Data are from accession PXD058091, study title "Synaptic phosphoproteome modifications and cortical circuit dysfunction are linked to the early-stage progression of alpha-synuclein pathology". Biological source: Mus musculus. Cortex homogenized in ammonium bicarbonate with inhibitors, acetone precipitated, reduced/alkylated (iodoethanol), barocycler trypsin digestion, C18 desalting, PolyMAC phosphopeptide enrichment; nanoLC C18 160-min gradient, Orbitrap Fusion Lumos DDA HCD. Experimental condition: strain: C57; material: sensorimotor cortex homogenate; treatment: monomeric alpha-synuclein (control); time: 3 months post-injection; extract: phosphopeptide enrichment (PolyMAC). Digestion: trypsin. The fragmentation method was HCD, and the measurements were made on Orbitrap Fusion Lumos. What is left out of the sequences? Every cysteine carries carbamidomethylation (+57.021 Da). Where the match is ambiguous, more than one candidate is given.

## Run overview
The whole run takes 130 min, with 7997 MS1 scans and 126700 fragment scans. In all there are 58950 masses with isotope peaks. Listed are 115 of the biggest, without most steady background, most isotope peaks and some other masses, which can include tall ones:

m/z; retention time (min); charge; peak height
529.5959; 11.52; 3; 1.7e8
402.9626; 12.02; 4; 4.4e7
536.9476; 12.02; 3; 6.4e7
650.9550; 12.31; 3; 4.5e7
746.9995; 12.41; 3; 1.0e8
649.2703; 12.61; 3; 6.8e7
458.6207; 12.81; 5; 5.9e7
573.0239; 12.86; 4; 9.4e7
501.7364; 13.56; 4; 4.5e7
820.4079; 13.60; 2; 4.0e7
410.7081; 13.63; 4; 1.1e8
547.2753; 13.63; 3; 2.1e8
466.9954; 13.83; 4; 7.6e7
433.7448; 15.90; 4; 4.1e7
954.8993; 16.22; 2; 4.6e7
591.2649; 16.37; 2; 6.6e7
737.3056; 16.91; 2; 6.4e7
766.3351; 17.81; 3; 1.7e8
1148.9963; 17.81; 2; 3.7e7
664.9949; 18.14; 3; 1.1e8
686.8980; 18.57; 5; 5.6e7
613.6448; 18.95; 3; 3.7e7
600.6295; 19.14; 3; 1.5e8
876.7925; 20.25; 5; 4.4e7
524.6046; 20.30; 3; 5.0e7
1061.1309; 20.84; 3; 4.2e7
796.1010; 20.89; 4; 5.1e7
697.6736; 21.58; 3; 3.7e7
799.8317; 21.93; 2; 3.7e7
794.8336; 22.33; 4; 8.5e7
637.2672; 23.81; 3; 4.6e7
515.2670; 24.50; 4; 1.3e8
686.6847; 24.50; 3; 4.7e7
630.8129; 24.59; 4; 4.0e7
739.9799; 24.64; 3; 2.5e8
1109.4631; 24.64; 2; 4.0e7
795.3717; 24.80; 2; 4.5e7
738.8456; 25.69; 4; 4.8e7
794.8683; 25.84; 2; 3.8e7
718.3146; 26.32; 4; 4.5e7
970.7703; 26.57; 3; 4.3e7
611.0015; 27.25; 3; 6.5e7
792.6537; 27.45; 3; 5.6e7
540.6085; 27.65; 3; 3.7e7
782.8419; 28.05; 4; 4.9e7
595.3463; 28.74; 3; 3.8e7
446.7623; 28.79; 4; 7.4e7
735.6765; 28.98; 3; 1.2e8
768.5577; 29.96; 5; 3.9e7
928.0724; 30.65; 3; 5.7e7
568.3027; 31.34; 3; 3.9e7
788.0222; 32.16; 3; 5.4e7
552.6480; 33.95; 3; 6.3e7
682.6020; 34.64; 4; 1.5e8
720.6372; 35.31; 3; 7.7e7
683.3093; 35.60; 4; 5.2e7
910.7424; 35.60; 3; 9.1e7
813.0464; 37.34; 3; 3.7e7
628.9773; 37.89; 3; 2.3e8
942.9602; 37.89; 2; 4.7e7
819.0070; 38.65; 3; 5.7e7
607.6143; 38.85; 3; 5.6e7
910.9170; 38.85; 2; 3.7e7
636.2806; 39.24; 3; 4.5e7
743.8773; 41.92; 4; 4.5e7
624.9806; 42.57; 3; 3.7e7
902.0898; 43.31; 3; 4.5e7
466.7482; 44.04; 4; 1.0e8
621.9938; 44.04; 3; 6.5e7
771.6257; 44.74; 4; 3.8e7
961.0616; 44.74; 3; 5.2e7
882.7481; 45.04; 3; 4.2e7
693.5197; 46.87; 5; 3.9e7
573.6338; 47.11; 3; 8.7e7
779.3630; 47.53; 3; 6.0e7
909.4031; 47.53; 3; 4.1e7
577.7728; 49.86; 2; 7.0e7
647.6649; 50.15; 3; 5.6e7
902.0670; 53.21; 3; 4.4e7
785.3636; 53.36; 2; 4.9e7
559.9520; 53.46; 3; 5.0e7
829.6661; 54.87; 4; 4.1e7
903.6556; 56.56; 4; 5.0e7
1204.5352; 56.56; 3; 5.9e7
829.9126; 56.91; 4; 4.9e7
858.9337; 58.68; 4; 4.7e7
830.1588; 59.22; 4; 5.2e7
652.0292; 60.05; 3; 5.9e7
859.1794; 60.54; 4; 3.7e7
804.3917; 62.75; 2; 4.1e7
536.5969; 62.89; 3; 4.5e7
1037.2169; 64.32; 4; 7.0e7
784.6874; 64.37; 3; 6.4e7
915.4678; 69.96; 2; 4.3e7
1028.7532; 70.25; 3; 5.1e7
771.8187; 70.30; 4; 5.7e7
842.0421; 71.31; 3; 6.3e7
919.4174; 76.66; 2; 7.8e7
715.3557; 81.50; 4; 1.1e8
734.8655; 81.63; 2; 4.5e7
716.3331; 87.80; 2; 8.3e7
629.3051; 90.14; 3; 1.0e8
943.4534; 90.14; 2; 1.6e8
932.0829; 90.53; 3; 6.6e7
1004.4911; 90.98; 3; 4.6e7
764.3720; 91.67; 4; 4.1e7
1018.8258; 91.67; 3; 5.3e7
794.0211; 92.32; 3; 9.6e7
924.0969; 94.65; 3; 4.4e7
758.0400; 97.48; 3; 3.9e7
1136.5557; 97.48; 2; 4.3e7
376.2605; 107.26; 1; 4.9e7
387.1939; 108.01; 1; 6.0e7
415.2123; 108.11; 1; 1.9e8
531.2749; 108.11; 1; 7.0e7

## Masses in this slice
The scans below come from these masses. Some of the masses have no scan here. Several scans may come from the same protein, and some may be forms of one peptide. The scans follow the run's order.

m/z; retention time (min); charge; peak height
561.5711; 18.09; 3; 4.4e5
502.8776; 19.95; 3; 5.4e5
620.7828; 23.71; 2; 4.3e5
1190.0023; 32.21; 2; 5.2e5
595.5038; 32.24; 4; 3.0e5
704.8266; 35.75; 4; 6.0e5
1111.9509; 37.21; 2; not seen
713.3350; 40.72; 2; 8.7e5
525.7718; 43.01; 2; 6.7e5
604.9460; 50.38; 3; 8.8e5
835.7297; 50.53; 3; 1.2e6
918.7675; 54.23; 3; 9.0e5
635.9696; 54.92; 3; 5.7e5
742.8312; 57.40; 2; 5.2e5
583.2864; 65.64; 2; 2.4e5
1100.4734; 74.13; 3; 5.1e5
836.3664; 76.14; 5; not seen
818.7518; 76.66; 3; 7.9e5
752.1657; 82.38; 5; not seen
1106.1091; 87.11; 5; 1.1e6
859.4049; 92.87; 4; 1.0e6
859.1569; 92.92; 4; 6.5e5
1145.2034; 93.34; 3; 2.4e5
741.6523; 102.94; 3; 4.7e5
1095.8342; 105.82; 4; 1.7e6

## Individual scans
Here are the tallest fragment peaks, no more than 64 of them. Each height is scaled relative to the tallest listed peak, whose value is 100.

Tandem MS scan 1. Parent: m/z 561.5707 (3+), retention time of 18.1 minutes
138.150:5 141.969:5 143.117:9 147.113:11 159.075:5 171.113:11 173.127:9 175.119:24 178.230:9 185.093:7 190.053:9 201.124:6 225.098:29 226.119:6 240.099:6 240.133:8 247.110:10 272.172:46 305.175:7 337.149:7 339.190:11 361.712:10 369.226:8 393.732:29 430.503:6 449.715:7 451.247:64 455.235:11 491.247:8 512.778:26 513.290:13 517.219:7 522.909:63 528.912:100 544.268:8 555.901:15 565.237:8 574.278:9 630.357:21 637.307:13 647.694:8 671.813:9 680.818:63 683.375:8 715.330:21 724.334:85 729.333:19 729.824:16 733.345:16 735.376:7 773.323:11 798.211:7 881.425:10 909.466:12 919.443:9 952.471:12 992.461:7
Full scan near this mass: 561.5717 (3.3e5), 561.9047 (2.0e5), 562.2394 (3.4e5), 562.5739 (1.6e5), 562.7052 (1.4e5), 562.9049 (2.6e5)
Ion assignments: 175.119 = y1 +R | 630.357 = y6 | 393.732 = y7^2 +R | 451.247 = y8^2 +D | 574.278 = y10^2 +MD | 773.323 = y14^2 | 225.098 = b2 +HS | 637.307 = y12-H3PO4^2 | 680.818 = y13-H3PO4^2 | 724.334 = y14-H3PO4^2 | 528.912 = precursor-H3PO4^3 | 159.075 = SA internal | 173.127 = SI-CO internal | 185.093 = PS internal | 201.124 = SI internal
Match: HSSGS[+79.9663]MDDRPSISAR [0.85]; alternatively HSS[+79.9663]GSMDDRPSISAR [0.10]
From: Small G protein signaling modulator 1 (Sgsm1, Q8BPQ7)

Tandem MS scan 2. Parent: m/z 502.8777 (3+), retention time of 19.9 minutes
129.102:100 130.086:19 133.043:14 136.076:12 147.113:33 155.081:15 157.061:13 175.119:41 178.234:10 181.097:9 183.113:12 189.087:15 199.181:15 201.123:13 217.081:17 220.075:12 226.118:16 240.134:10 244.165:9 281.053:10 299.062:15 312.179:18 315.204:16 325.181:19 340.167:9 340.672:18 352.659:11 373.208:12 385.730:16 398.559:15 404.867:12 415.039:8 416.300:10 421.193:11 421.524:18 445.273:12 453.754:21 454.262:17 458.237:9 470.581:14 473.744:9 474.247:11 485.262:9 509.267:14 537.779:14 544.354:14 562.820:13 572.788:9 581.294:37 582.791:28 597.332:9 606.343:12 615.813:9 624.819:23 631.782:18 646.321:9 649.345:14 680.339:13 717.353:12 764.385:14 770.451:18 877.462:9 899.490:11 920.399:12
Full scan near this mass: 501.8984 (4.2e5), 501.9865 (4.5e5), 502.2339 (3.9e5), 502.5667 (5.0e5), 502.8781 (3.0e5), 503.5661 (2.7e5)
Ion assignments: 175.119 = y1 +R | 312.179 = y2 +H | 649.345 = y5 +SHL | 325.181 = y5^2 | 764.385 = y6 +D | 877.462 = y7 +L | 473.744 = y8-H3PO4^2 | 509.267 = y9-H3PO4^2 | 537.779 = y10-H3PO4^2 | 581.294 = y11-H3PO4^2 | 624.819 = y12-H3PO4^2 | 133.043 = a1 | 220.075 = a2 | 474.247 = y8-H3PO4^2 M+1
Match: CSSGAS[+79.9663]LDSHLHR [0.99]
From: Small G protein signaling modulator 1 (Sgsm1, Q8BPQ7)

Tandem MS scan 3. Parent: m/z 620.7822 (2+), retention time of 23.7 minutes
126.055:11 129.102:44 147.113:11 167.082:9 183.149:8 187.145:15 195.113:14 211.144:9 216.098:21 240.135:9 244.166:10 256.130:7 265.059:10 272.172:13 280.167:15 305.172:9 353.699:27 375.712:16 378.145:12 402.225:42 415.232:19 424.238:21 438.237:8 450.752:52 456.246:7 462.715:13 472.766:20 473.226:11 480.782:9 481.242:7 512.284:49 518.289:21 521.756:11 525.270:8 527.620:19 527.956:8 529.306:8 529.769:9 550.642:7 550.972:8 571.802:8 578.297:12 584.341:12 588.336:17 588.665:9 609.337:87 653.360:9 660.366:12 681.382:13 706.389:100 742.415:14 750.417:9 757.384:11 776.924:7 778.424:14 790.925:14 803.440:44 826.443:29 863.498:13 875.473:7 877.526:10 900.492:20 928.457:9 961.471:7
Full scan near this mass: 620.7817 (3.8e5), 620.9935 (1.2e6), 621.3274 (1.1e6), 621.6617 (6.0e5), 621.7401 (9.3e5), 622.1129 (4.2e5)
Ion assignments: none
Match: no confident match

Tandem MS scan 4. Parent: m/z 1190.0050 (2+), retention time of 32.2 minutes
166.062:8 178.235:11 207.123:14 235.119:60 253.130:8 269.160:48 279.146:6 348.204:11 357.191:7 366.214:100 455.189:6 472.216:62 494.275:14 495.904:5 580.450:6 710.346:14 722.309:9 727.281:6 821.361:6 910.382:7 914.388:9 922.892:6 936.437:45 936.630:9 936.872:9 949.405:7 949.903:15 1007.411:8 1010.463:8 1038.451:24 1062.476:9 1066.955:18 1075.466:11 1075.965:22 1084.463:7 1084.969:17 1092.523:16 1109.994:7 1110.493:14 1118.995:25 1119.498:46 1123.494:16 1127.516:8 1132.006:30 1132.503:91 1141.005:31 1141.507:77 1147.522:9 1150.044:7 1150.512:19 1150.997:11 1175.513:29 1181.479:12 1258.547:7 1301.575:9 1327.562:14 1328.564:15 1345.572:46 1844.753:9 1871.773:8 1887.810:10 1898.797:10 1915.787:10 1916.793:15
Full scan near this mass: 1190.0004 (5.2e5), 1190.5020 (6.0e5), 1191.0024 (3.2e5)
Ion assignments: 269.160 = y2 +HL | 366.214 = y3 +P | 494.275 = y5 +GA | 710.346 = y7 +SE | 936.437 = y9 +PE | 357.191 = b3 +RAE | 472.216 = b4 +D | 722.309 = b6 +SY | 910.382 = b8 +TS | 1038.451 = b9 +Q | 1175.513 = b10 +H | 1007.411 = b18^2 | 348.204 = y3-H2O | 455.189 = b4-NH3 | 1258.547 = b11-H2O | 1345.572 = b12-H3PO4 | 1844.753 = b17-H3PO4 | 922.892 = b17-H3PO4^2 | 1915.787 = b18-H3PO4 | 1075.466 = b20-H3PO4^2 | 1141.005 = precursor-H3PO4^2 | 1181.479 = precursor-NH3^2 | 207.123 = PH-CO internal | 235.119 = PH internal | 1075.965 = b20-H3PO4^2 M+1 | 1141.507 = precursor-H3PO4^2 M+1 | 1916.793 = b18-H3PO4 M+1
Match: RAEDSYTSQHTS[+79.9663]PESEGAPHL [0.85]; alternatively RAEDSYTSQHT[+79.9663]SPESEGAPHL [0.15]
From: Epidermal growth factor receptor kinase substrate 8-like protein 2 (Eps8l2, Q99K30)

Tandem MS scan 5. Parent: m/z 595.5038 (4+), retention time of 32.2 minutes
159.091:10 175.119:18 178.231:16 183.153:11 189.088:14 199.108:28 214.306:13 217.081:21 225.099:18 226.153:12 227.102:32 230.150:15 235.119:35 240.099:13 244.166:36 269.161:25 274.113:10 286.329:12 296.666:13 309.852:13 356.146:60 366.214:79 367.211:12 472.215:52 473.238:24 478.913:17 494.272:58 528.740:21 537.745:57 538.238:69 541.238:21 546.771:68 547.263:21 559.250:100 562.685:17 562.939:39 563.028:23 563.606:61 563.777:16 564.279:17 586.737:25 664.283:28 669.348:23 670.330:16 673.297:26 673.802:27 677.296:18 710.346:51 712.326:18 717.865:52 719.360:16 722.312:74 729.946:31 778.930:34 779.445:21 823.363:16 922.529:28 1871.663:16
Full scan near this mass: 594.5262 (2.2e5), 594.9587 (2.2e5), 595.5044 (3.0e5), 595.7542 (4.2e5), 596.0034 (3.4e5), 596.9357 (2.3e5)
Ion assignments: 269.161 = y2 +HL | 366.214 = y3 +P | 494.272 = y5 +GA | 710.346 = y7 +SE | 472.215 = b4 | 559.250 = b5 +S | 722.312 = b6 +Y | 823.363 = b7 +T | 541.238 = b5-H2O | 673.297 = b12-H3PO4^2 | 673.802 = b12-H3PO4^2 M+1
Match: RAEDSYTSQHTS[+79.9663]PESEGAPHL [0.45]; alternatively RAEDSYTS[+79.9663]QHTSPESEGAPHL [0.30]; alternatively RAEDSYTSQHT[+79.9663]SPESEGAPHL [0.10]
From: Epidermal growth factor receptor kinase substrate 8-like protein 2 (Eps8l2, Q99K30)

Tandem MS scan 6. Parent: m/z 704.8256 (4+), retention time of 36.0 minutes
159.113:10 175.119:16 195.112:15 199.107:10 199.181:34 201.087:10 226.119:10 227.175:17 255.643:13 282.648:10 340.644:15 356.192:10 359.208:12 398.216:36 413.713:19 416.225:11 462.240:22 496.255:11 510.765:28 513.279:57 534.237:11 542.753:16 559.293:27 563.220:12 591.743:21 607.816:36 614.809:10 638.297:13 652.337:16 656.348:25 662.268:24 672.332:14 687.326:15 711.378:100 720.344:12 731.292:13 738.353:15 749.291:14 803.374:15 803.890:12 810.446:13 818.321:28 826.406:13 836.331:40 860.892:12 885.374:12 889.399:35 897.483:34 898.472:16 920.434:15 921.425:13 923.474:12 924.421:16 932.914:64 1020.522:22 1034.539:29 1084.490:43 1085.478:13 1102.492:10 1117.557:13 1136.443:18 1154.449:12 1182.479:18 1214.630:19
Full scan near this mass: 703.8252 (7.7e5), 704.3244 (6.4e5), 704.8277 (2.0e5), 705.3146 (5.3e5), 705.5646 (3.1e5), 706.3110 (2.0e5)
Ion assignments: 175.119 = y1 +R | 826.406 = y8 | 413.713 = y8^2 | 923.474 = y9 +P | 462.240 = y9^2 | 1020.522 = y10 +P | 510.765 = y10^2 | 559.293 = y11^2 +P | 1214.630 = y12 +P | 607.816 = y12^2 | 656.348 = y13^2 +P | 563.220 = b10-H2O^2
Match: HS[+79.9663]YPGSHPAEPPAPPPPPPTHEGLGGR [0.50]; alternatively HSY[+79.9663]PGSHPAEPPAPPPPPPTHEGLGGR [0.20]; alternatively HSYPGS[+79.9663]HPAEPPAPPPPPPTHEGLGGR [0.15]
From: Protein ELFN1 (Elfn1, Q8C8T7)

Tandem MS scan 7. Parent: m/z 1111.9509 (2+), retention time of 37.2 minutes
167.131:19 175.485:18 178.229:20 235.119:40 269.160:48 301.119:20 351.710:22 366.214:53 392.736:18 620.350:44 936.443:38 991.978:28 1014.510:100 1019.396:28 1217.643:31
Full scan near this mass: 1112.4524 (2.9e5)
Against scan 4, the neutral mass is about 156.11 Da lighter. Recurring here: scan 4's y2, y3 and y9. Shifted by that mass: scan 4's b10 to 1019.396 (b9 here).
Ion assignments: 269.160 = y2 +HL | 366.214 = y3 +P | 936.443 = y9 | 1019.396 = b9
Match: AEDSYTSQHTS[+79.9663]PESEGAPHL [0.55]
From: Epidermal growth factor receptor kinase substrate 8-like protein 2 (Eps8l2, Q99K30), if the peptide is right

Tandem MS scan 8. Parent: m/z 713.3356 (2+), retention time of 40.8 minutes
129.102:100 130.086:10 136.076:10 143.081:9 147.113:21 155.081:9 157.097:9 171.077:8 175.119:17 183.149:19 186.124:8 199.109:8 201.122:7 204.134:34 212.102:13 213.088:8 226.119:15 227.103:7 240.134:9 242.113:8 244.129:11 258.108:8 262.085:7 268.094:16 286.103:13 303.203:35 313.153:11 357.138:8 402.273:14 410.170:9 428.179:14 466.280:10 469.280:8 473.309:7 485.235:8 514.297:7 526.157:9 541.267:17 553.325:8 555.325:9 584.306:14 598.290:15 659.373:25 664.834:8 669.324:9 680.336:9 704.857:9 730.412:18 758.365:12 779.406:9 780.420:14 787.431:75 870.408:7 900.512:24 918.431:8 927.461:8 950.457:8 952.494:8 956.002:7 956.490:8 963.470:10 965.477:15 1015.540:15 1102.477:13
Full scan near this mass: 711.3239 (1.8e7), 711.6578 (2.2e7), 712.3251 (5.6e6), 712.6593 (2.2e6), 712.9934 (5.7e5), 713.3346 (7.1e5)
Ion assignments: 147.113 = y1 +K | 204.134 = y2 +G | 303.203 = y3 +V | 402.273 = y4 +V | 473.309 = y5 +A | 659.373 = y7 +GE | 730.412 = y8 +A | 787.431 = y9 +G | 900.512 = y10 +L | 1015.540 = y11 +D | 143.081 = b2 +AA | 526.157 = b5 +S[+79.9663]TD | 129.102 = y1-H2O | 130.086 = y1-NH3 | 186.124 = y2-H2O | 212.102 = b3-H3PO4 | 313.153 = b4-H3PO4 | 428.179 = b5-H3PO4 | 541.267 = b6-H3PO4 | 598.290 = b7-H3PO4 | 669.324 = b8-H3PO4 | 157.097 = VG internal | 258.108 = AGE internal
Match: AAS[+79.9663]TDLGAGEAVVGK [0.90]; alternatively AAST[+79.9663]DLGAGEAVVGK [0.10]
From: R3H domain containing 1 (R3hdm1, E9Q9Q2)

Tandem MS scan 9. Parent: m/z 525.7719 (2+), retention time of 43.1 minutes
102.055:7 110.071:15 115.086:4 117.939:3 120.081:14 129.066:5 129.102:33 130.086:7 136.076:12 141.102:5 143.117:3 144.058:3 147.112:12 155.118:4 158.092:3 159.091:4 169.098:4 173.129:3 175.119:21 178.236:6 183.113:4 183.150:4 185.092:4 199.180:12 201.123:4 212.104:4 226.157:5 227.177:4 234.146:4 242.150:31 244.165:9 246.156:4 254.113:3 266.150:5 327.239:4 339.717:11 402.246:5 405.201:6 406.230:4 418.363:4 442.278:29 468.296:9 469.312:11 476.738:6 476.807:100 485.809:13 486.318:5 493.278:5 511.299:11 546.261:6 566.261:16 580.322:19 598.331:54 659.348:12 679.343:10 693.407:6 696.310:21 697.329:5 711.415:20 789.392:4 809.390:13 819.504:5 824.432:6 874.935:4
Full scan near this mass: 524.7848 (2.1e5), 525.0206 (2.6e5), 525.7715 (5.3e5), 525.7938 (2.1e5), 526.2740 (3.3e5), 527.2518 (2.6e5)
Ion assignments: 175.119 = y1 +R | 246.156 = y2 +A | 442.278 = y4 +PV | 696.310 = y6 +SS[+79.9663] | 809.390 = y7 +L | 405.201 = y7^2 | 129.066 = b2 +AG | 242.150 = b3 +L | 158.092 = y1-NH3 | 511.299 = y5-H3PO4 | 598.331 = y6-H3PO4 | 711.415 = y7-H3PO4
Match: AGLLSS[+79.9663]PVAR [0.98]
From: Voltage-dependent T-type calcium channel subunit alpha (Cacna1g, Q5SUF7)

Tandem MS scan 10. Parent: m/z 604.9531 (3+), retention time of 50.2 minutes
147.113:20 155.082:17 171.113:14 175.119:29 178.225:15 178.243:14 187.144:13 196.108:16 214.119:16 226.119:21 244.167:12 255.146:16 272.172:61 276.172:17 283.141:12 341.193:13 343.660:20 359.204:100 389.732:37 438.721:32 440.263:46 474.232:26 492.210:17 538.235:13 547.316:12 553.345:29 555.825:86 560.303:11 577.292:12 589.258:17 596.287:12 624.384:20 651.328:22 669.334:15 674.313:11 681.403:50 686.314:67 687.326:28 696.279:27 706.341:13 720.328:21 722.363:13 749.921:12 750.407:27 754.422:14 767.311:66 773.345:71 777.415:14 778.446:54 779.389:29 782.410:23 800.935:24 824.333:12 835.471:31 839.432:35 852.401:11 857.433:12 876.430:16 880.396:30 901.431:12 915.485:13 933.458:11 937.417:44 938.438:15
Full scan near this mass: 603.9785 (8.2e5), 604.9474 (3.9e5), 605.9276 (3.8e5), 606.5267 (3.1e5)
Ion assignments: 175.119 = y1 +R | 272.172 = y2 +P | 538.235 = y4 +VS[+79.9663] | 651.328 = y5 +L | 722.363 = y6 +A | 779.389 = y7 +G | 876.430 = y8 +P | 438.721 = y8^2 | 933.458 = y9 +G | 696.279 = b6 | 767.311 = b7 +A | 880.396 = b8 +L | 937.417 = b9 +G | 255.146 = y2-NH3 | 341.193 = y3-H3PO4 | 440.263 = y4-H3PO4 | 553.345 = y5-H3PO4 | 624.384 = y6-H3PO4 | 681.403 = y7-H3PO4 | 778.446 = y8-H3PO4 | 389.732 = y8-H3PO4^2 | 835.471 = y9-H3PO4 | 155.082 = b2-H2O | 669.334 = b7-H3PO4 | 782.410 = b8-H3PO4 | 839.432 = b9-H3PO4 | 852.401 = a8 | 171.113 = LG internal | 226.119 = PGA internal | 283.141 = GPGA internal
Match: ATRS[+79.9663]AEALGPGALVS[+79.9663]PR [0.50]; alternatively AT[+79.9663]RSAEALGPGALVS[+79.9663]PR [0.45]
From: Rho GTPase-activating protein 23 (Arhgap23, Q69ZH9)

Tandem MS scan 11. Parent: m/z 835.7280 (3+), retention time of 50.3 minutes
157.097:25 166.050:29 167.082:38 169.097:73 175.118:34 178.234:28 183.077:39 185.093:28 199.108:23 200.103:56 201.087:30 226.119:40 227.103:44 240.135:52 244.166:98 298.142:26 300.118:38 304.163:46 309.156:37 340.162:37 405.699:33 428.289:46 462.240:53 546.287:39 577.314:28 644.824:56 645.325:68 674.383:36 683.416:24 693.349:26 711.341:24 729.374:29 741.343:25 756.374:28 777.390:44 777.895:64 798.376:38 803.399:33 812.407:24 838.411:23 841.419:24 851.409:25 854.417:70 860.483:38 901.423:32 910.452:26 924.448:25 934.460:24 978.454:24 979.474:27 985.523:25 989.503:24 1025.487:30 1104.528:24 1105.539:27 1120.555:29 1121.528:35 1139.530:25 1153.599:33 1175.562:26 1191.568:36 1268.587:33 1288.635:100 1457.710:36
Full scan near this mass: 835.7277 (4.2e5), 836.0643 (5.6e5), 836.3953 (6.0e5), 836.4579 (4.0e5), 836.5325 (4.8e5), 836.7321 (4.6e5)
Ion assignments: 175.118 = y1 +R | 304.163 = y2 +E | 546.287 = y4 +IE | 674.383 = y5 +K | 860.483 = y7 +SV | 1191.568 = y10 +SDE | 1288.635 = y11 +P | 644.824 = y11^2 | 777.390 = y14^2 +PPA | 711.341 = b6-NH3 | 854.417 = b8-H3PO4 | 300.118 = PSD internal | 340.162 = PNQ internal | 428.289 = SVKI internal | 645.325 = y11^2 M+1 | 777.895 = y14^2 M+1
Match: IPNQFQGS[+79.9663]PPAPSDESVKIEER [0.90]
From: Heme-binding protein 1 (Hebp1, Q9R257)

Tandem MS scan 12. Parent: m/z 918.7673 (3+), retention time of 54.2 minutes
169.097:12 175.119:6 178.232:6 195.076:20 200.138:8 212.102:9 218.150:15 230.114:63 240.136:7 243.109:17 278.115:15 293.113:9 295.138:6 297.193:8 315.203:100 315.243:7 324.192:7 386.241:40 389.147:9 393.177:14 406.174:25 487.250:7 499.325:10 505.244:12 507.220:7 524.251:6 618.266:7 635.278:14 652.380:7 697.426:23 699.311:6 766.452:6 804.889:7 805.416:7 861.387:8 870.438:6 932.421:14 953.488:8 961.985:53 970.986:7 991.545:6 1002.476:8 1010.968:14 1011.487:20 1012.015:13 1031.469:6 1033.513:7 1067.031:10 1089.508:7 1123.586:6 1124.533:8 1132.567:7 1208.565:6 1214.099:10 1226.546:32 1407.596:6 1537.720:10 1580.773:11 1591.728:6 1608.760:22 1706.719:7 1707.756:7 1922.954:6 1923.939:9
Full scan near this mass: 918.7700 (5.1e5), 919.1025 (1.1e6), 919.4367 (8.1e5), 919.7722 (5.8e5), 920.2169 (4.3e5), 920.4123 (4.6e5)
Ion assignments: 218.150 = y2 +AK | 315.203 = y3 +P | 386.241 = y4 +A | 499.325 = y5 +L | 697.426 = y7 +PT | 1010.968 = y18^2 | 1124.533 = y20^2 +QV | 230.114 = b2 +TQ | 393.177 = b3 +Y | 507.220 = b4 +N | 635.278 = b5 +Q | 200.138 = y2-H2O | 297.193 = y3-H2O | 766.452 = y8-H3PO4 | 805.416 = y15-H3PO4^2 | 1922.954 = y18-H3PO4 | 961.985 = y18-H3PO4^2 | 1132.567 = y21-H3PO4^2 | 1214.099 = y22-H3PO4^2 | 212.102 = b2-H2O | 169.097 = AP internal | 240.136 = APA internal | 243.109 = NQ internal | 278.115 = YN internal | 406.174 = QYN internal | 505.244 = YNQV internal
Match: TQYNQVPSEDFERAPQS[+79.9663]PTLAPAK [0.99]
From: Coxsackievirus and adenovirus receptor homolog (Cxadr, P97792)

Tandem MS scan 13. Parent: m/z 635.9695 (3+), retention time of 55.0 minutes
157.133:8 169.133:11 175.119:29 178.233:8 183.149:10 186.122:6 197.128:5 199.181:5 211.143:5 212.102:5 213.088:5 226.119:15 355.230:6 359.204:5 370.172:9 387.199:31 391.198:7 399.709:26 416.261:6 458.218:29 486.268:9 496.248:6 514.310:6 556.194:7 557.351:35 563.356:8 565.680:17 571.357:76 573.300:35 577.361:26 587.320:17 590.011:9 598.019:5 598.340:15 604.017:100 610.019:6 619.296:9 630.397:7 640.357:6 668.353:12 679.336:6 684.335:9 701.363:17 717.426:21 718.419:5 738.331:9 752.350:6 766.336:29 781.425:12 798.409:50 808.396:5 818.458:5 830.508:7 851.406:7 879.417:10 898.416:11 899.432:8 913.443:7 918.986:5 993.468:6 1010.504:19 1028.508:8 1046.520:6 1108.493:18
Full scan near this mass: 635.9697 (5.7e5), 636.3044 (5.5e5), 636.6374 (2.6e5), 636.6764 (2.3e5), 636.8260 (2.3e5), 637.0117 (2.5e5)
Ion assignments: 175.119 = y1 +R | 387.199 = y3 +PD | 486.268 = y4 +V | 573.300 = y5 +S | 701.363 = y6 +Q | 798.409 = y7 +P | 399.709 = y7^2 | 913.443 = y8 +D | 556.194 = b4 | 766.336 = b6 +PL | 879.417 = b7 +L | 993.468 = b8 +N | 1108.493 = b9 +D | 370.172 = y3-NH3 | 684.335 = y6-NH3 | 391.198 = y7-NH3^2 | 458.218 = b4-H3PO4 | 668.353 = b6-H3PO4 | 781.425 = b7-H3PO4 | 1010.504 = b9-H3PO4
Match: RTS[+79.9663]MPLLNDPQSVPDR [0.60]; alternatively RT[+79.9663]SMPLLNDPQSVPDR [0.35]
From: Diacylglycerol kinase iota (Dgki, D3YWQ0)

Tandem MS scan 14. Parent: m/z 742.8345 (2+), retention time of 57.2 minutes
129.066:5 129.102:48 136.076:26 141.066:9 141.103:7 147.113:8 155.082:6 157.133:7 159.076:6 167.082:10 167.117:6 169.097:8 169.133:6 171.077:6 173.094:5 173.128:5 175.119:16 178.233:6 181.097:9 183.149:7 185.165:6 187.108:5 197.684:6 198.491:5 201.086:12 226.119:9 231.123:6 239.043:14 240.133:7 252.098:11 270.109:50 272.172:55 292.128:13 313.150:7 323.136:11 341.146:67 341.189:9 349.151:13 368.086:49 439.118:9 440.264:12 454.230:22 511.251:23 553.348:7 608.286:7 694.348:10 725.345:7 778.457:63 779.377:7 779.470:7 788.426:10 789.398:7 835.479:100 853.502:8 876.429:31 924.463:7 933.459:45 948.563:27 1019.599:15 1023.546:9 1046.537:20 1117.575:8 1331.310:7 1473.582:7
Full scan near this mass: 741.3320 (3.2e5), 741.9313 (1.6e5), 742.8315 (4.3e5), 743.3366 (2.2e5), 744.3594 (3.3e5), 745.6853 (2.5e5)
Ion assignments: 175.119 = y1 +R | 272.172 = y2 +P | 779.377 = y7 | 876.429 = y8 +P | 933.459 = y9 +G | 1046.537 = y10 +L | 1117.575 = y11 +A | 239.043 = b2 +S[+79.9663]A | 368.086 = b3 +E | 439.118 = b4 +A | 341.189 = y3-H3PO4 | 440.264 = y4-H3PO4 | 553.348 = y5-H3PO4 | 778.457 = y8-H3PO4 | 835.479 = y9-H3PO4 | 948.563 = y10-H3PO4 | 1019.599 = y11-H3PO4 | 141.066 = b2-H3PO4 | 270.109 = b3-H3PO4 | 341.146 = b4-H3PO4 | 454.230 = b5-H3PO4 | 511.251 = b6-H3PO4 | 129.066 = GA internal | 155.082 = GP internal | 201.086 = AE internal | 226.119 = PGA internal
Match: S[+79.9663]AEALGPGALVS[+79.9663]PR [0.99]
From: Rho GTPase-activating protein 23 (Arhgap23, Q69ZH9)

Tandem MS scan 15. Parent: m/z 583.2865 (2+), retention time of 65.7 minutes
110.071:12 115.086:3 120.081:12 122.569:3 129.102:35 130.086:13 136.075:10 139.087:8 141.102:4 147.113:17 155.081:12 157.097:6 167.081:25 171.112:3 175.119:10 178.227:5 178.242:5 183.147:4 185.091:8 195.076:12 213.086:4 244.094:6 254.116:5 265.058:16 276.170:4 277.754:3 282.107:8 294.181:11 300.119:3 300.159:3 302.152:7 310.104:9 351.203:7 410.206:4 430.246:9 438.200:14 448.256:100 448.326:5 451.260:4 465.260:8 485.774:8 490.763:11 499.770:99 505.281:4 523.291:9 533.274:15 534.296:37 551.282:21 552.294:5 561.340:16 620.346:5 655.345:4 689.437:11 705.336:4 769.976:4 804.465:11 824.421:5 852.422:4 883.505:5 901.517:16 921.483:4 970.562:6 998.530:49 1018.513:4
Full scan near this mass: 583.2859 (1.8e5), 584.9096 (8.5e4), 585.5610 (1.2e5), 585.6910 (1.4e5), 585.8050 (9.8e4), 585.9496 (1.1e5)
Ion assignments: 147.113 = y1 +K | 294.181 = y2 +F | 351.203 = y3 +G | 448.256 = y4 +P | 561.340 = y5 +L | 689.437 = y6 +K | 804.465 = y7 +D | 901.517 = y8 +P | 451.260 = y8^2 | 265.058 = b2 +PS[+79.9663] | 129.102 = y1-H2O | 130.086 = y1-NH3 | 276.170 = y2-H2O | 430.246 = y4-H2O | 883.505 = y8-H2O | 485.774 = y9-H3PO4^2 | 167.081 = b2-H3PO4 | 620.346 = b6-H3PO4 | 921.483 = b9-H3PO4 | 534.296 = precursor-H3PO4^2 | 155.081 = PG internal | 185.091 = PD-CO internal | 213.086 = PD internal | 302.152 = PGF internal | 120.081 = F immonium
Match: PS[+79.9663]PDKLPGFK [0.99]
From: Ubiquitin-like modifier-activating enzyme 1 (Uba1, Q02053)

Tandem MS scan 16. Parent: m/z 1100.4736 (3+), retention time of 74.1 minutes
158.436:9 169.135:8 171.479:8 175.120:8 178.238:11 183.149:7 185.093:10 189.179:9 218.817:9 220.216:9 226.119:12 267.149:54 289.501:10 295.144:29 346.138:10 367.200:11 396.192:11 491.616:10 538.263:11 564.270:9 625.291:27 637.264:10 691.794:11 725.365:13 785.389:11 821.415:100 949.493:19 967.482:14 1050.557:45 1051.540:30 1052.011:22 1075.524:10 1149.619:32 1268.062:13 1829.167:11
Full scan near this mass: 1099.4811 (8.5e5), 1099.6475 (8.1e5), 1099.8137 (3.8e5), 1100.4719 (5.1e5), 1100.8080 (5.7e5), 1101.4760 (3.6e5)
Ion assignments: 367.200 = y3 +YGK | 538.263 = y5 +GN | 625.291 = y6 +S | 821.415 = y8 +PV | 1050.557 = y10 +TK | 1149.619 = y11 +V | 295.144 = b2 +FF | 396.192 = b3 +T | 1075.524 = y21-H3PO4^2 | 267.149 = a2
Match: FFTTGS[+79.9663]DSESESS[+79.9663]LSGEELVTKPVSGNYGK [0.10]; alternatively FFTTGS[+79.9663]DSESESSLS[+79.9663]GEELVTKPVSGNYGK [0.10]; alternatively FFTTGSDS[+79.9663]ESESS[+79.9663]LSGEELVTKPVSGNYGK [0.10]; alternatively FFTTGSDS[+79.9663]ESESSLS[+79.9663]GEELVTKPVSGNYGK [0.10]
From: Eukaryotic translation initiation factor 3 subunit C (Eif3c, Q8R1B4), if the peptide is right

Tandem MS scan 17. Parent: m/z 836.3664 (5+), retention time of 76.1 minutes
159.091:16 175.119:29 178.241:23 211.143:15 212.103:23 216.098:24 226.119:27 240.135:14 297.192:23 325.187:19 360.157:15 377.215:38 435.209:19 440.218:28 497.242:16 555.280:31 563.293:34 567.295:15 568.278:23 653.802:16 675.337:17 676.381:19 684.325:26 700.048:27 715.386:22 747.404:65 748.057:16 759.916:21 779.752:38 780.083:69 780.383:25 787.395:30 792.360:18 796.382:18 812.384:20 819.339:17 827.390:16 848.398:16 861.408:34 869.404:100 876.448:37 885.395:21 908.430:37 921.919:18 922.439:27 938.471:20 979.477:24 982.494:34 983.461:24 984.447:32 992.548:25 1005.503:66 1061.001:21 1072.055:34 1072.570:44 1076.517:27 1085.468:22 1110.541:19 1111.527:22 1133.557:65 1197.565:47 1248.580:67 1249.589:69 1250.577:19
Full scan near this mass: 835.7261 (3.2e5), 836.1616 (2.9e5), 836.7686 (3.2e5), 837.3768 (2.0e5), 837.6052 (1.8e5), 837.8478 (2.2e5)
Ion assignments: 175.119 = y1 +R | 555.280 = y4 +GWH | 684.325 = y5 +E | 812.384 = y6 +Q | 869.404 = y7 +G | 435.209 = y7^2 | 982.494 = y8 +L | 1110.541 = y9 +Q | 1197.565 = y10 +S | 984.447 = b9-H3PO4 | 921.919 = b16-H3PO4^2 | 159.091 = W immonium
Match: S[+79.9663]ASQDRLEDVTTHHPWPCSTS[+79.9663]QDALSQLGQEGWHR isolated at M+1 [0.15]; alternatively S[+79.9663]ASQDRLEDVTTHHPWPCS[+79.9663]TSQDALSQLGQEGWHR isolated at M+1 [0.15]; alternatively S[+79.9663]ASQDRLEDVTTHHPWPCST[+79.9663]SQDALSQLGQEGWHR isolated at M+1 [0.10]; alternatively SAS[+79.9663]QDRLEDVTTHHPWPCS[+79.9663]TSQDALSQLGQEGWHR isolated at M+1 [0.10]
From: Rho GTPase-activating protein 23 (Arhgap23, Q69ZH9), if the peptide is right

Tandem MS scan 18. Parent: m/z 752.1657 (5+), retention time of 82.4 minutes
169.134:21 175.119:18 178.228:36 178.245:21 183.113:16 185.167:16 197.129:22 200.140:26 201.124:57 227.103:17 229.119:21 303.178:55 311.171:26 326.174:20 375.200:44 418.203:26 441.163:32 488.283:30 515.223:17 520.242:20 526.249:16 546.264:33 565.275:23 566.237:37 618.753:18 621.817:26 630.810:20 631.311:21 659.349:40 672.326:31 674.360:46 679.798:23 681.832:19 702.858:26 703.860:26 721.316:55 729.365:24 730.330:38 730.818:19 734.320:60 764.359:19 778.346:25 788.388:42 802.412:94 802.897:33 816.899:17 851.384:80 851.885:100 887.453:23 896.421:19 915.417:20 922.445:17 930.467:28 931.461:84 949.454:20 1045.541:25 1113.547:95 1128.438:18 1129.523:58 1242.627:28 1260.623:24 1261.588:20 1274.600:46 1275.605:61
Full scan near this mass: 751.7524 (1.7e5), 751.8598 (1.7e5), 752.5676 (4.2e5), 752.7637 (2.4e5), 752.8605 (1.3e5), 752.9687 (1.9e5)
Ion assignments: 175.119 = y1 +R | 303.178 = y2 +Q | 418.203 = y3 +D | 546.264 = y4 +Q | 659.349 = y5 +L | 788.388 = y6 +E | 887.453 = y7 +V | 1113.547 = y9 +PE | 1260.623 = y10 +F | 630.810 = y10^2 | 816.899 = y13^2 +DEK | 930.467 = y15^2 +NI | 566.237 = b10^2 | 679.798 = b12^2 +IN | 730.330 = b13^2 +T | 851.384 = b15^2 +IE | 949.454 = b17^2 +PV | 1242.627 = y10-H2O | 621.817 = y10-H2O^2 | 515.223 = b5-H3PO4 | 896.421 = b9-H3PO4 | 721.316 = b13-H2O^2 | 778.346 = b14-NH3^2 | 311.171 = PNV internal | 326.174 = EPV internal | 520.242 = DEKF internal | 631.311 = y10^2 M+1 | 851.885 = b15^2 M+1
Match: DRSSS[+79.9663]APNVHINTIEPVNIDEKFPEVELQDQR [0.40]; alternatively DRSS[+79.9663]SAPNVHINTIEPVNIDEKFPEVELQDQR [0.30]; alternatively DRS[+79.9663]SSAPNVHINTIEPVNIDEKFPEVELQDQR [0.25]
From: a variant or close relative of Serine/threonine-protein kinase B-raf (Braf, P28028)
Further peaks fit a co-eluting peptide: EVDDLEQWIAER, charge 2, m/z 751.86; its peaks: 229.119 = b2 | 375.200 = y3 | 488.283 = y4 | 674.360 = y5 | 931.461 = y7 | 1274.600 = y10

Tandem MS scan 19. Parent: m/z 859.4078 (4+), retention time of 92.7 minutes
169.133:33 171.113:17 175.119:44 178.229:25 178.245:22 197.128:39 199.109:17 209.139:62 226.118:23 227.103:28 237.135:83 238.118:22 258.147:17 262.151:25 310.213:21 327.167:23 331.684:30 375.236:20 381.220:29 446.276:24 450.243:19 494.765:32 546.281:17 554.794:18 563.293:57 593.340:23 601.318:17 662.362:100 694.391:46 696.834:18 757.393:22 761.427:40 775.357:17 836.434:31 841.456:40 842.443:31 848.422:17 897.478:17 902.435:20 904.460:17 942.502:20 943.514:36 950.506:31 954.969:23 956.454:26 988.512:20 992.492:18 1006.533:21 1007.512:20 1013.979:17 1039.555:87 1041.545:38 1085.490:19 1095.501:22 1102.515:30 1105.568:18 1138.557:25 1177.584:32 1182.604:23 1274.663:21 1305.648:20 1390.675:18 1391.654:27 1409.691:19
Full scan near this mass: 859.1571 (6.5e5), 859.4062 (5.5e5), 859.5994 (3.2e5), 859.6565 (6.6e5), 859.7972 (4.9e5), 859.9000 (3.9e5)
Ion assignments: 175.119 = y1 +R | 262.151 = y2 +S | 375.236 = y3 +L | 446.276 = y4 +A | 593.340 = y5 +F | 694.391 = y6 +T | 841.456 = y7 +F | 942.502 = y8 +T | 1039.555 = y9 +P | 237.135 = b2 +HV | 563.293 = b6 | 662.362 = b7 +V | 331.684 = b7^2 | 761.427 = b8 +V | 381.220 = b8^2 | 1006.533 = b11 +SSA | 1409.691 = b15 | 554.794 = y10-H3PO4^2 | 988.512 = b11-H2O | 494.765 = b11-H2O^2 | 696.834 = b15-NH3^2 | 1013.979 = b21-NH3^2 | 209.139 = a2 | 169.133 = VP-CO internal | 171.113 = AV internal | 197.128 = VP internal | 199.109 = PT internal | 258.147 = SAV internal | 310.213 = PVL internal | 327.167 = PASA internal
Match: HVPASAVVSSAMNSAPVLGTS[+79.9663]PSS[+79.9663]PTFTFALSR isolated at M+1 [0.60]; alternatively HVPASAVVSSAMNSAPVLGT[+79.9663]SPSS[+79.9663]PTFTFALSR isolated at M+1 [0.15]; alternatively HVPASAVVSSAMNSAPVLGTSPS[+79.9663]S[+79.9663]PTFTFALSR isolated at M+1 [0.10]; alternatively HVPASAVVSSAMNS[+79.9663]APVLGTSPSS[+79.9663]PTFTFALSR isolated at M+1 [0.05]
From: Rho GTPase-activating protein 23 (Arhgap23, Q69ZH9)

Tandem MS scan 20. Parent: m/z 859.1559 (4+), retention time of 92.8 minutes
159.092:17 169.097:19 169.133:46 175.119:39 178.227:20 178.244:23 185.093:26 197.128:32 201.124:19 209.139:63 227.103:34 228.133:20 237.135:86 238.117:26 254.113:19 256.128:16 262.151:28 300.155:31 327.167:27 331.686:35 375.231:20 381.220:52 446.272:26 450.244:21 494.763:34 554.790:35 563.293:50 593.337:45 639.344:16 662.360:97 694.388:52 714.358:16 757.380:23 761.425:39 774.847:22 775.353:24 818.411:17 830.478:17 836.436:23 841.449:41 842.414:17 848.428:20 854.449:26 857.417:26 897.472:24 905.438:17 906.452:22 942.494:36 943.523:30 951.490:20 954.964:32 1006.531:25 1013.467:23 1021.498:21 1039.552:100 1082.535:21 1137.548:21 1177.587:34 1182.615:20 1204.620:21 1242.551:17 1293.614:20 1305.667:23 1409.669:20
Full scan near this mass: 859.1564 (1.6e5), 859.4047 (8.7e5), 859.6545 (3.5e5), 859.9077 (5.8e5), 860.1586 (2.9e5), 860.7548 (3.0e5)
Ion assignments: 175.119 = y1 +R | 262.151 = y2 +S | 375.231 = y3 +L | 446.272 = y4 +A | 593.337 = y5 +F | 694.388 = y6 +T | 841.449 = y7 +F | 942.494 = y8 +T | 1039.552 = y9 +P | 237.135 = b2 +HV | 563.293 = b6 | 662.360 = b7 +V | 331.686 = b7^2 | 761.425 = b8 +V | 381.220 = b8^2 | 1006.531 = b11 +SSA | 1409.669 = b15 | 554.790 = y10-H3PO4^2 | 494.763 = b11-H2O^2 | 1013.467 = b21-H2O^2 | 209.139 = a2 | 169.097 = PA internal | 169.133 = VP-CO internal | 185.093 = PS internal | 197.128 = VP internal | 201.124 = LS internal | 238.117 = PAS-H2O internal | 256.128 = PAS internal | 327.167 = PASA internal
Match: HVPASAVVSSAMNSAPVLGTS[+79.9663]PSS[+79.9663]PTFTFALSR [0.50]; alternatively HVPASAVVSSAMNSAPVLGT[+79.9663]SPSS[+79.9663]PTFTFALSR [0.10]; alternatively HVPASAVVSSAMNS[+79.9663]APVLGTSPSS[+79.9663]PTFTFALSR [0.05]; alternatively HVPASAVVSS[+79.9663]AMNSAPVLGTSPSS[+79.9663]PTFTFALSR [0.05]
From: Rho GTPase-activating protein 23 (Arhgap23, Q69ZH9), if the peptide is right

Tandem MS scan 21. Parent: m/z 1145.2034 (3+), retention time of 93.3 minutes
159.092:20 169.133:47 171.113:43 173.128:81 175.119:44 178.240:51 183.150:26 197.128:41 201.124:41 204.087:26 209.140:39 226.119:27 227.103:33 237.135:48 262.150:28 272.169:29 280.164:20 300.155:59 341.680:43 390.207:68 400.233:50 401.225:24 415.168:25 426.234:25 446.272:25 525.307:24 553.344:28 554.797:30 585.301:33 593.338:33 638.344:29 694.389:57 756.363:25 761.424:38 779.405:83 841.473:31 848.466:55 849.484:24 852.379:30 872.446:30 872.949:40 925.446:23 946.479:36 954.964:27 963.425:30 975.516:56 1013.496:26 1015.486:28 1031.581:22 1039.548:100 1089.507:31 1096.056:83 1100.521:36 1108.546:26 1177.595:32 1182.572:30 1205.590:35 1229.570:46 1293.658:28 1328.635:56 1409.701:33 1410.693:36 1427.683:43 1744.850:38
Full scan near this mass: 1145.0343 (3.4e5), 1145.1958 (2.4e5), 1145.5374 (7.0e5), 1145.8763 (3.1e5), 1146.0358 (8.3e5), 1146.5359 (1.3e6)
Ion assignments: 175.119 = y1 +R | 262.150 = y2 +S | 446.272 = y4 +AL | 593.338 = y5 +F | 694.389 = y6 +T | 841.473 = y7 +F | 1039.548 = y9 +PT | 237.135 = b2 +HV | 761.424 = b8 | 848.466 = b9 +S | 1409.701 = b15 | 554.797 = y10-H3PO4^2 | 1013.496 = b21-H2O^2 | 209.140 = a2 | 426.234 = PASAV internal | 525.307 = PASAVV internal | 1410.693 = b15 M+1
Match: HVPASAVVSSAMNSAPVLGTS[+79.9663]PSS[+79.9663]PTFTFALSR [0.25]; alternatively HVPASAVVSS[+79.9663]AMNS[+79.9663]APVLGTSPSSPTFTFALSR [0.10]; alternatively HVPASAVVSS[+79.9663]AMNSAPVLGTSPSS[+79.9663]PTFTFALSR [0.10]; alternatively HVPASAVVSSAMNSAPVLGT[+79.9663]SPSS[+79.9663]PTFTFALSR [0.05]
From: Rho GTPase-activating protein 23 (Arhgap23, Q69ZH9), if the peptide is right
Further peaks fit a co-eluting peptide: WGEAGAEYVVESTGVFTTMEK, charge 2, m/z 1146.04; its peaks: 756.363 = y6 | 963.425 = b9 | 1229.570 = y11 | 1328.635 = y12

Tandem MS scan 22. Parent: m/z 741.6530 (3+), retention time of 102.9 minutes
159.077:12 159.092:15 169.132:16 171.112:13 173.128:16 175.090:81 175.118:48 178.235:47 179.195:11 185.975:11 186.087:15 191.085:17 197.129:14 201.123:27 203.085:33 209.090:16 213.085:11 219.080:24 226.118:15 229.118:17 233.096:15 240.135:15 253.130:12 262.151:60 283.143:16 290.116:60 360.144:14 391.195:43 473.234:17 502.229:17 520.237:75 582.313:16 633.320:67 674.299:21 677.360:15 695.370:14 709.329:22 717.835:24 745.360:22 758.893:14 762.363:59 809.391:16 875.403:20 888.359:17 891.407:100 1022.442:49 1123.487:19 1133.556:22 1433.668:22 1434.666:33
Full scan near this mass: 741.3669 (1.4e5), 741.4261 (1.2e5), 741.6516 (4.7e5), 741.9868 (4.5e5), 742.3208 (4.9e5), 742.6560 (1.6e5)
Ion assignments: 175.118 = y1 +R | 262.151 = y2 +S | 391.195 = y3 +E | 520.237 = y4 +E | 633.320 = y5 +L | 762.363 = y6 +E | 891.407 = y7 +E | 1022.442 = y8 +M | 1123.487 = y9 +T | 203.085 = b2 +AM | 290.116 = b3 +S | 502.229 = y4-H2O | 1433.668 = y12-H2O | 717.835 = y12-NH3^2 | 674.299 = b7-H3PO4 | 175.090 = a2 | 191.085 = MS-CO internal | 219.080 = MS internal | 233.096 = TM internal | 1434.666 = y12-H2O M+1
Match: AMSMAS[+79.9663]ILTNTMEELEESR [0.70]; alternatively AMSMASILT[+79.9663]NTMEELEESR [0.25]
From: Sodium channel protein type 2 subunit alpha (Scn2a, B1AWN6)

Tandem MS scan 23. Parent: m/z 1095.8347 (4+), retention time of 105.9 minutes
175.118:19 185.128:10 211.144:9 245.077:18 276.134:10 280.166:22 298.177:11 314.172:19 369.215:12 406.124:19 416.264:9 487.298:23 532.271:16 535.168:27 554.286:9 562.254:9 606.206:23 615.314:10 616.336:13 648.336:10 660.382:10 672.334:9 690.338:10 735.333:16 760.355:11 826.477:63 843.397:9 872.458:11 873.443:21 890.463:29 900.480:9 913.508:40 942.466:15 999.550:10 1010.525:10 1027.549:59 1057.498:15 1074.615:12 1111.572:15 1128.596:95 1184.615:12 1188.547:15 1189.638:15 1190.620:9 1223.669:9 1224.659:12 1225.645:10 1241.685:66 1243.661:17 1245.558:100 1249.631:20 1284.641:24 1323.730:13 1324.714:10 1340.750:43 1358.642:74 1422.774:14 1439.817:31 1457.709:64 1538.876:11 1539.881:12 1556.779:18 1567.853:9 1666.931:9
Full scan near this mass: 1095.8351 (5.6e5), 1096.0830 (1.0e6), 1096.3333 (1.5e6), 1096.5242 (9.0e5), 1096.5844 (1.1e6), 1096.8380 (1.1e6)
Ion assignments: 175.118 = y1 +R | 416.264 = y3 +QL | 487.298 = y4 +A | 616.336 = y5 +E | 826.477 = y7 +PL | 913.508 = y8 +S | 1027.549 = y9 +N | 1128.596 = y10 +T | 1241.685 = y11 +L | 1340.750 = y12 +V | 1439.817 = y13 +V | 1538.876 = y14 +V | 1666.931 = y15 +Q | 185.128 = b2 +LA | 314.172 = b3 +E | 890.463 = b8 | 1010.525 = y9-NH3 | 1111.572 = y10-NH3 | 1223.669 = y11-H2O | 1224.659 = y11-NH3 | 1323.730 = y12-NH3 | 872.458 = b8-H2O | 873.443 = b8-NH3 | 211.144 = PL internal | 245.077 = ED internal | 276.134 = FQ internal | 280.166 = PVT-H2O internal | 298.177 = PVT internal | 369.215 = PVTA internal | 532.271 = PVTAY internal | 1539.881 = y14 M+1
Match: LAELNSYVPVTAYTGPLVEDFLSSFQVVVLTNSPLEAQLR [0.90]
From: Ubiquitin-like modifier-activating enzyme 1 (Uba1, Q02053)
Further peaks fit a co-eluting peptide: AGYTDQVVIGMDVAASEFYR, charge 2, m/z 1096.51; its peaks: 735.333 = b7 | 843.397 = y7 | 942.466 = y8 | 1057.498 = y9 | 1245.558 = y11 | 1358.642 = y12 | 1457.709 = y13 | 1556.779 = y14

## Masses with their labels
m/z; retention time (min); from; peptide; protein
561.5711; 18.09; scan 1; HSSGS[+79.9663]MDDRPSISAR (site uncertain); Sgsm1
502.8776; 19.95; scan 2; CSSGAS[+79.9663]LDSHLHR; Sgsm1
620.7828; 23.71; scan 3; unknown; -
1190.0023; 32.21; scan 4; RAEDSYTSQHTS[+79.9663]PESEGAPHL (site uncertain); Eps8l2
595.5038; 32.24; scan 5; RAEDSYTSQHTS[+79.9663]PESEGAPHL (site uncertain); Eps8l2
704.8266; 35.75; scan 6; HS[+79.9663]YPGSHPAEPPAPPPPPPTHEGLGGR (site uncertain); Elfn1
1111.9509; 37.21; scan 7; AEDSYTSQHTS[+79.9663]PESEGAPHL (uncertain); Eps8l2, if the peptide is right
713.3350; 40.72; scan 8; AAS[+79.9663]TDLGAGEAVVGK (site uncertain); R3hdm1
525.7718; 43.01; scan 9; AGLLSS[+79.9663]PVAR; Cacna1g
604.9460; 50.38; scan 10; ATRS[+79.9663]AEALGPGALVS[+79.9663]PR (site uncertain); Arhgap23
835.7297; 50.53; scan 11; IPNQFQGS[+79.9663]PPAPSDESVKIEER; Hebp1
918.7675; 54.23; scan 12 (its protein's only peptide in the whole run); TQYNQVPSEDFERAPQS[+79.9663]PTLAPAK; Cxadr (rests on one peptide)
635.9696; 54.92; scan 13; RTS[+79.9663]MPLLNDPQSVPDR (site uncertain); Dgki
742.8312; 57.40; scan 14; S[+79.9663]AEALGPGALVS[+79.9663]PR; Arhgap23
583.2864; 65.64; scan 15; PS[+79.9663]PDKLPGFK; Uba1
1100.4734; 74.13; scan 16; FFTTGS[+79.9663]DSESESS[+79.9663]LSGEELVTKPVSGNYGK (only a guess); Eif3c, if the peptide is right
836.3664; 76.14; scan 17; S[+79.9663]ASQDRLEDVTTHHPWPCSTS[+79.9663]QDALSQLGQEGWHR isolated at M+1 (only a guess); Arhgap23, if the peptide is right
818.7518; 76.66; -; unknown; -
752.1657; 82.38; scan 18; DRSSS[+79.9663]APNVHINTIEPVNIDEKFPEVELQDQR (site uncertain); a variant or close relative of Braf
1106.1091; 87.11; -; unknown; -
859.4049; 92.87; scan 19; HVPASAVVSSAMNSAPVLGTS[+79.9663]PSS[+79.9663]PTFTFALSR isolated at M+1 (site uncertain); Arhgap23
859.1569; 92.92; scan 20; HVPASAVVSSAMNSAPVLGTS[+79.9663]PSS[+79.9663]PTFTFALSR (uncertain); Arhgap23, if the peptide is right
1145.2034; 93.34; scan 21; HVPASAVVSSAMNSAPVLGTS[+79.9663]PSS[+79.9663]PTFTFALSR (only a guess); Arhgap23, if the peptide is right
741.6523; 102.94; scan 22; AMSMAS[+79.9663]ILTNTMEELEESR (site uncertain); Scn2a
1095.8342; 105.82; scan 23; LAELNSYVPVTAYTGPLVEDFLSSFQVVVLTNSPLEAQLR; Uba1

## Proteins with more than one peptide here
- Scans 1 and 2: 2 peptides of Small G protein signaling modulator 1 (Sgsm1, Q8BPQ7). These scans cover residues 228-242 and 628-640 of its 1093 residues.
- Scans 10, 14 and 19: 3 peptides of Rho GTPase-activating protein 23 (Arhgap23, Q69ZH9). These scans cover residues 358-374 and 559-591 of its 1483 residues. Scans 17, 20 and 21 may belong here too.
- Scans 15 and 23: 2 peptides of Ubiquitin-like modifier-activating enzyme 1 (Uba1, Q02053). These scans cover residues 135-174 and 834-843 of its 1058 residues.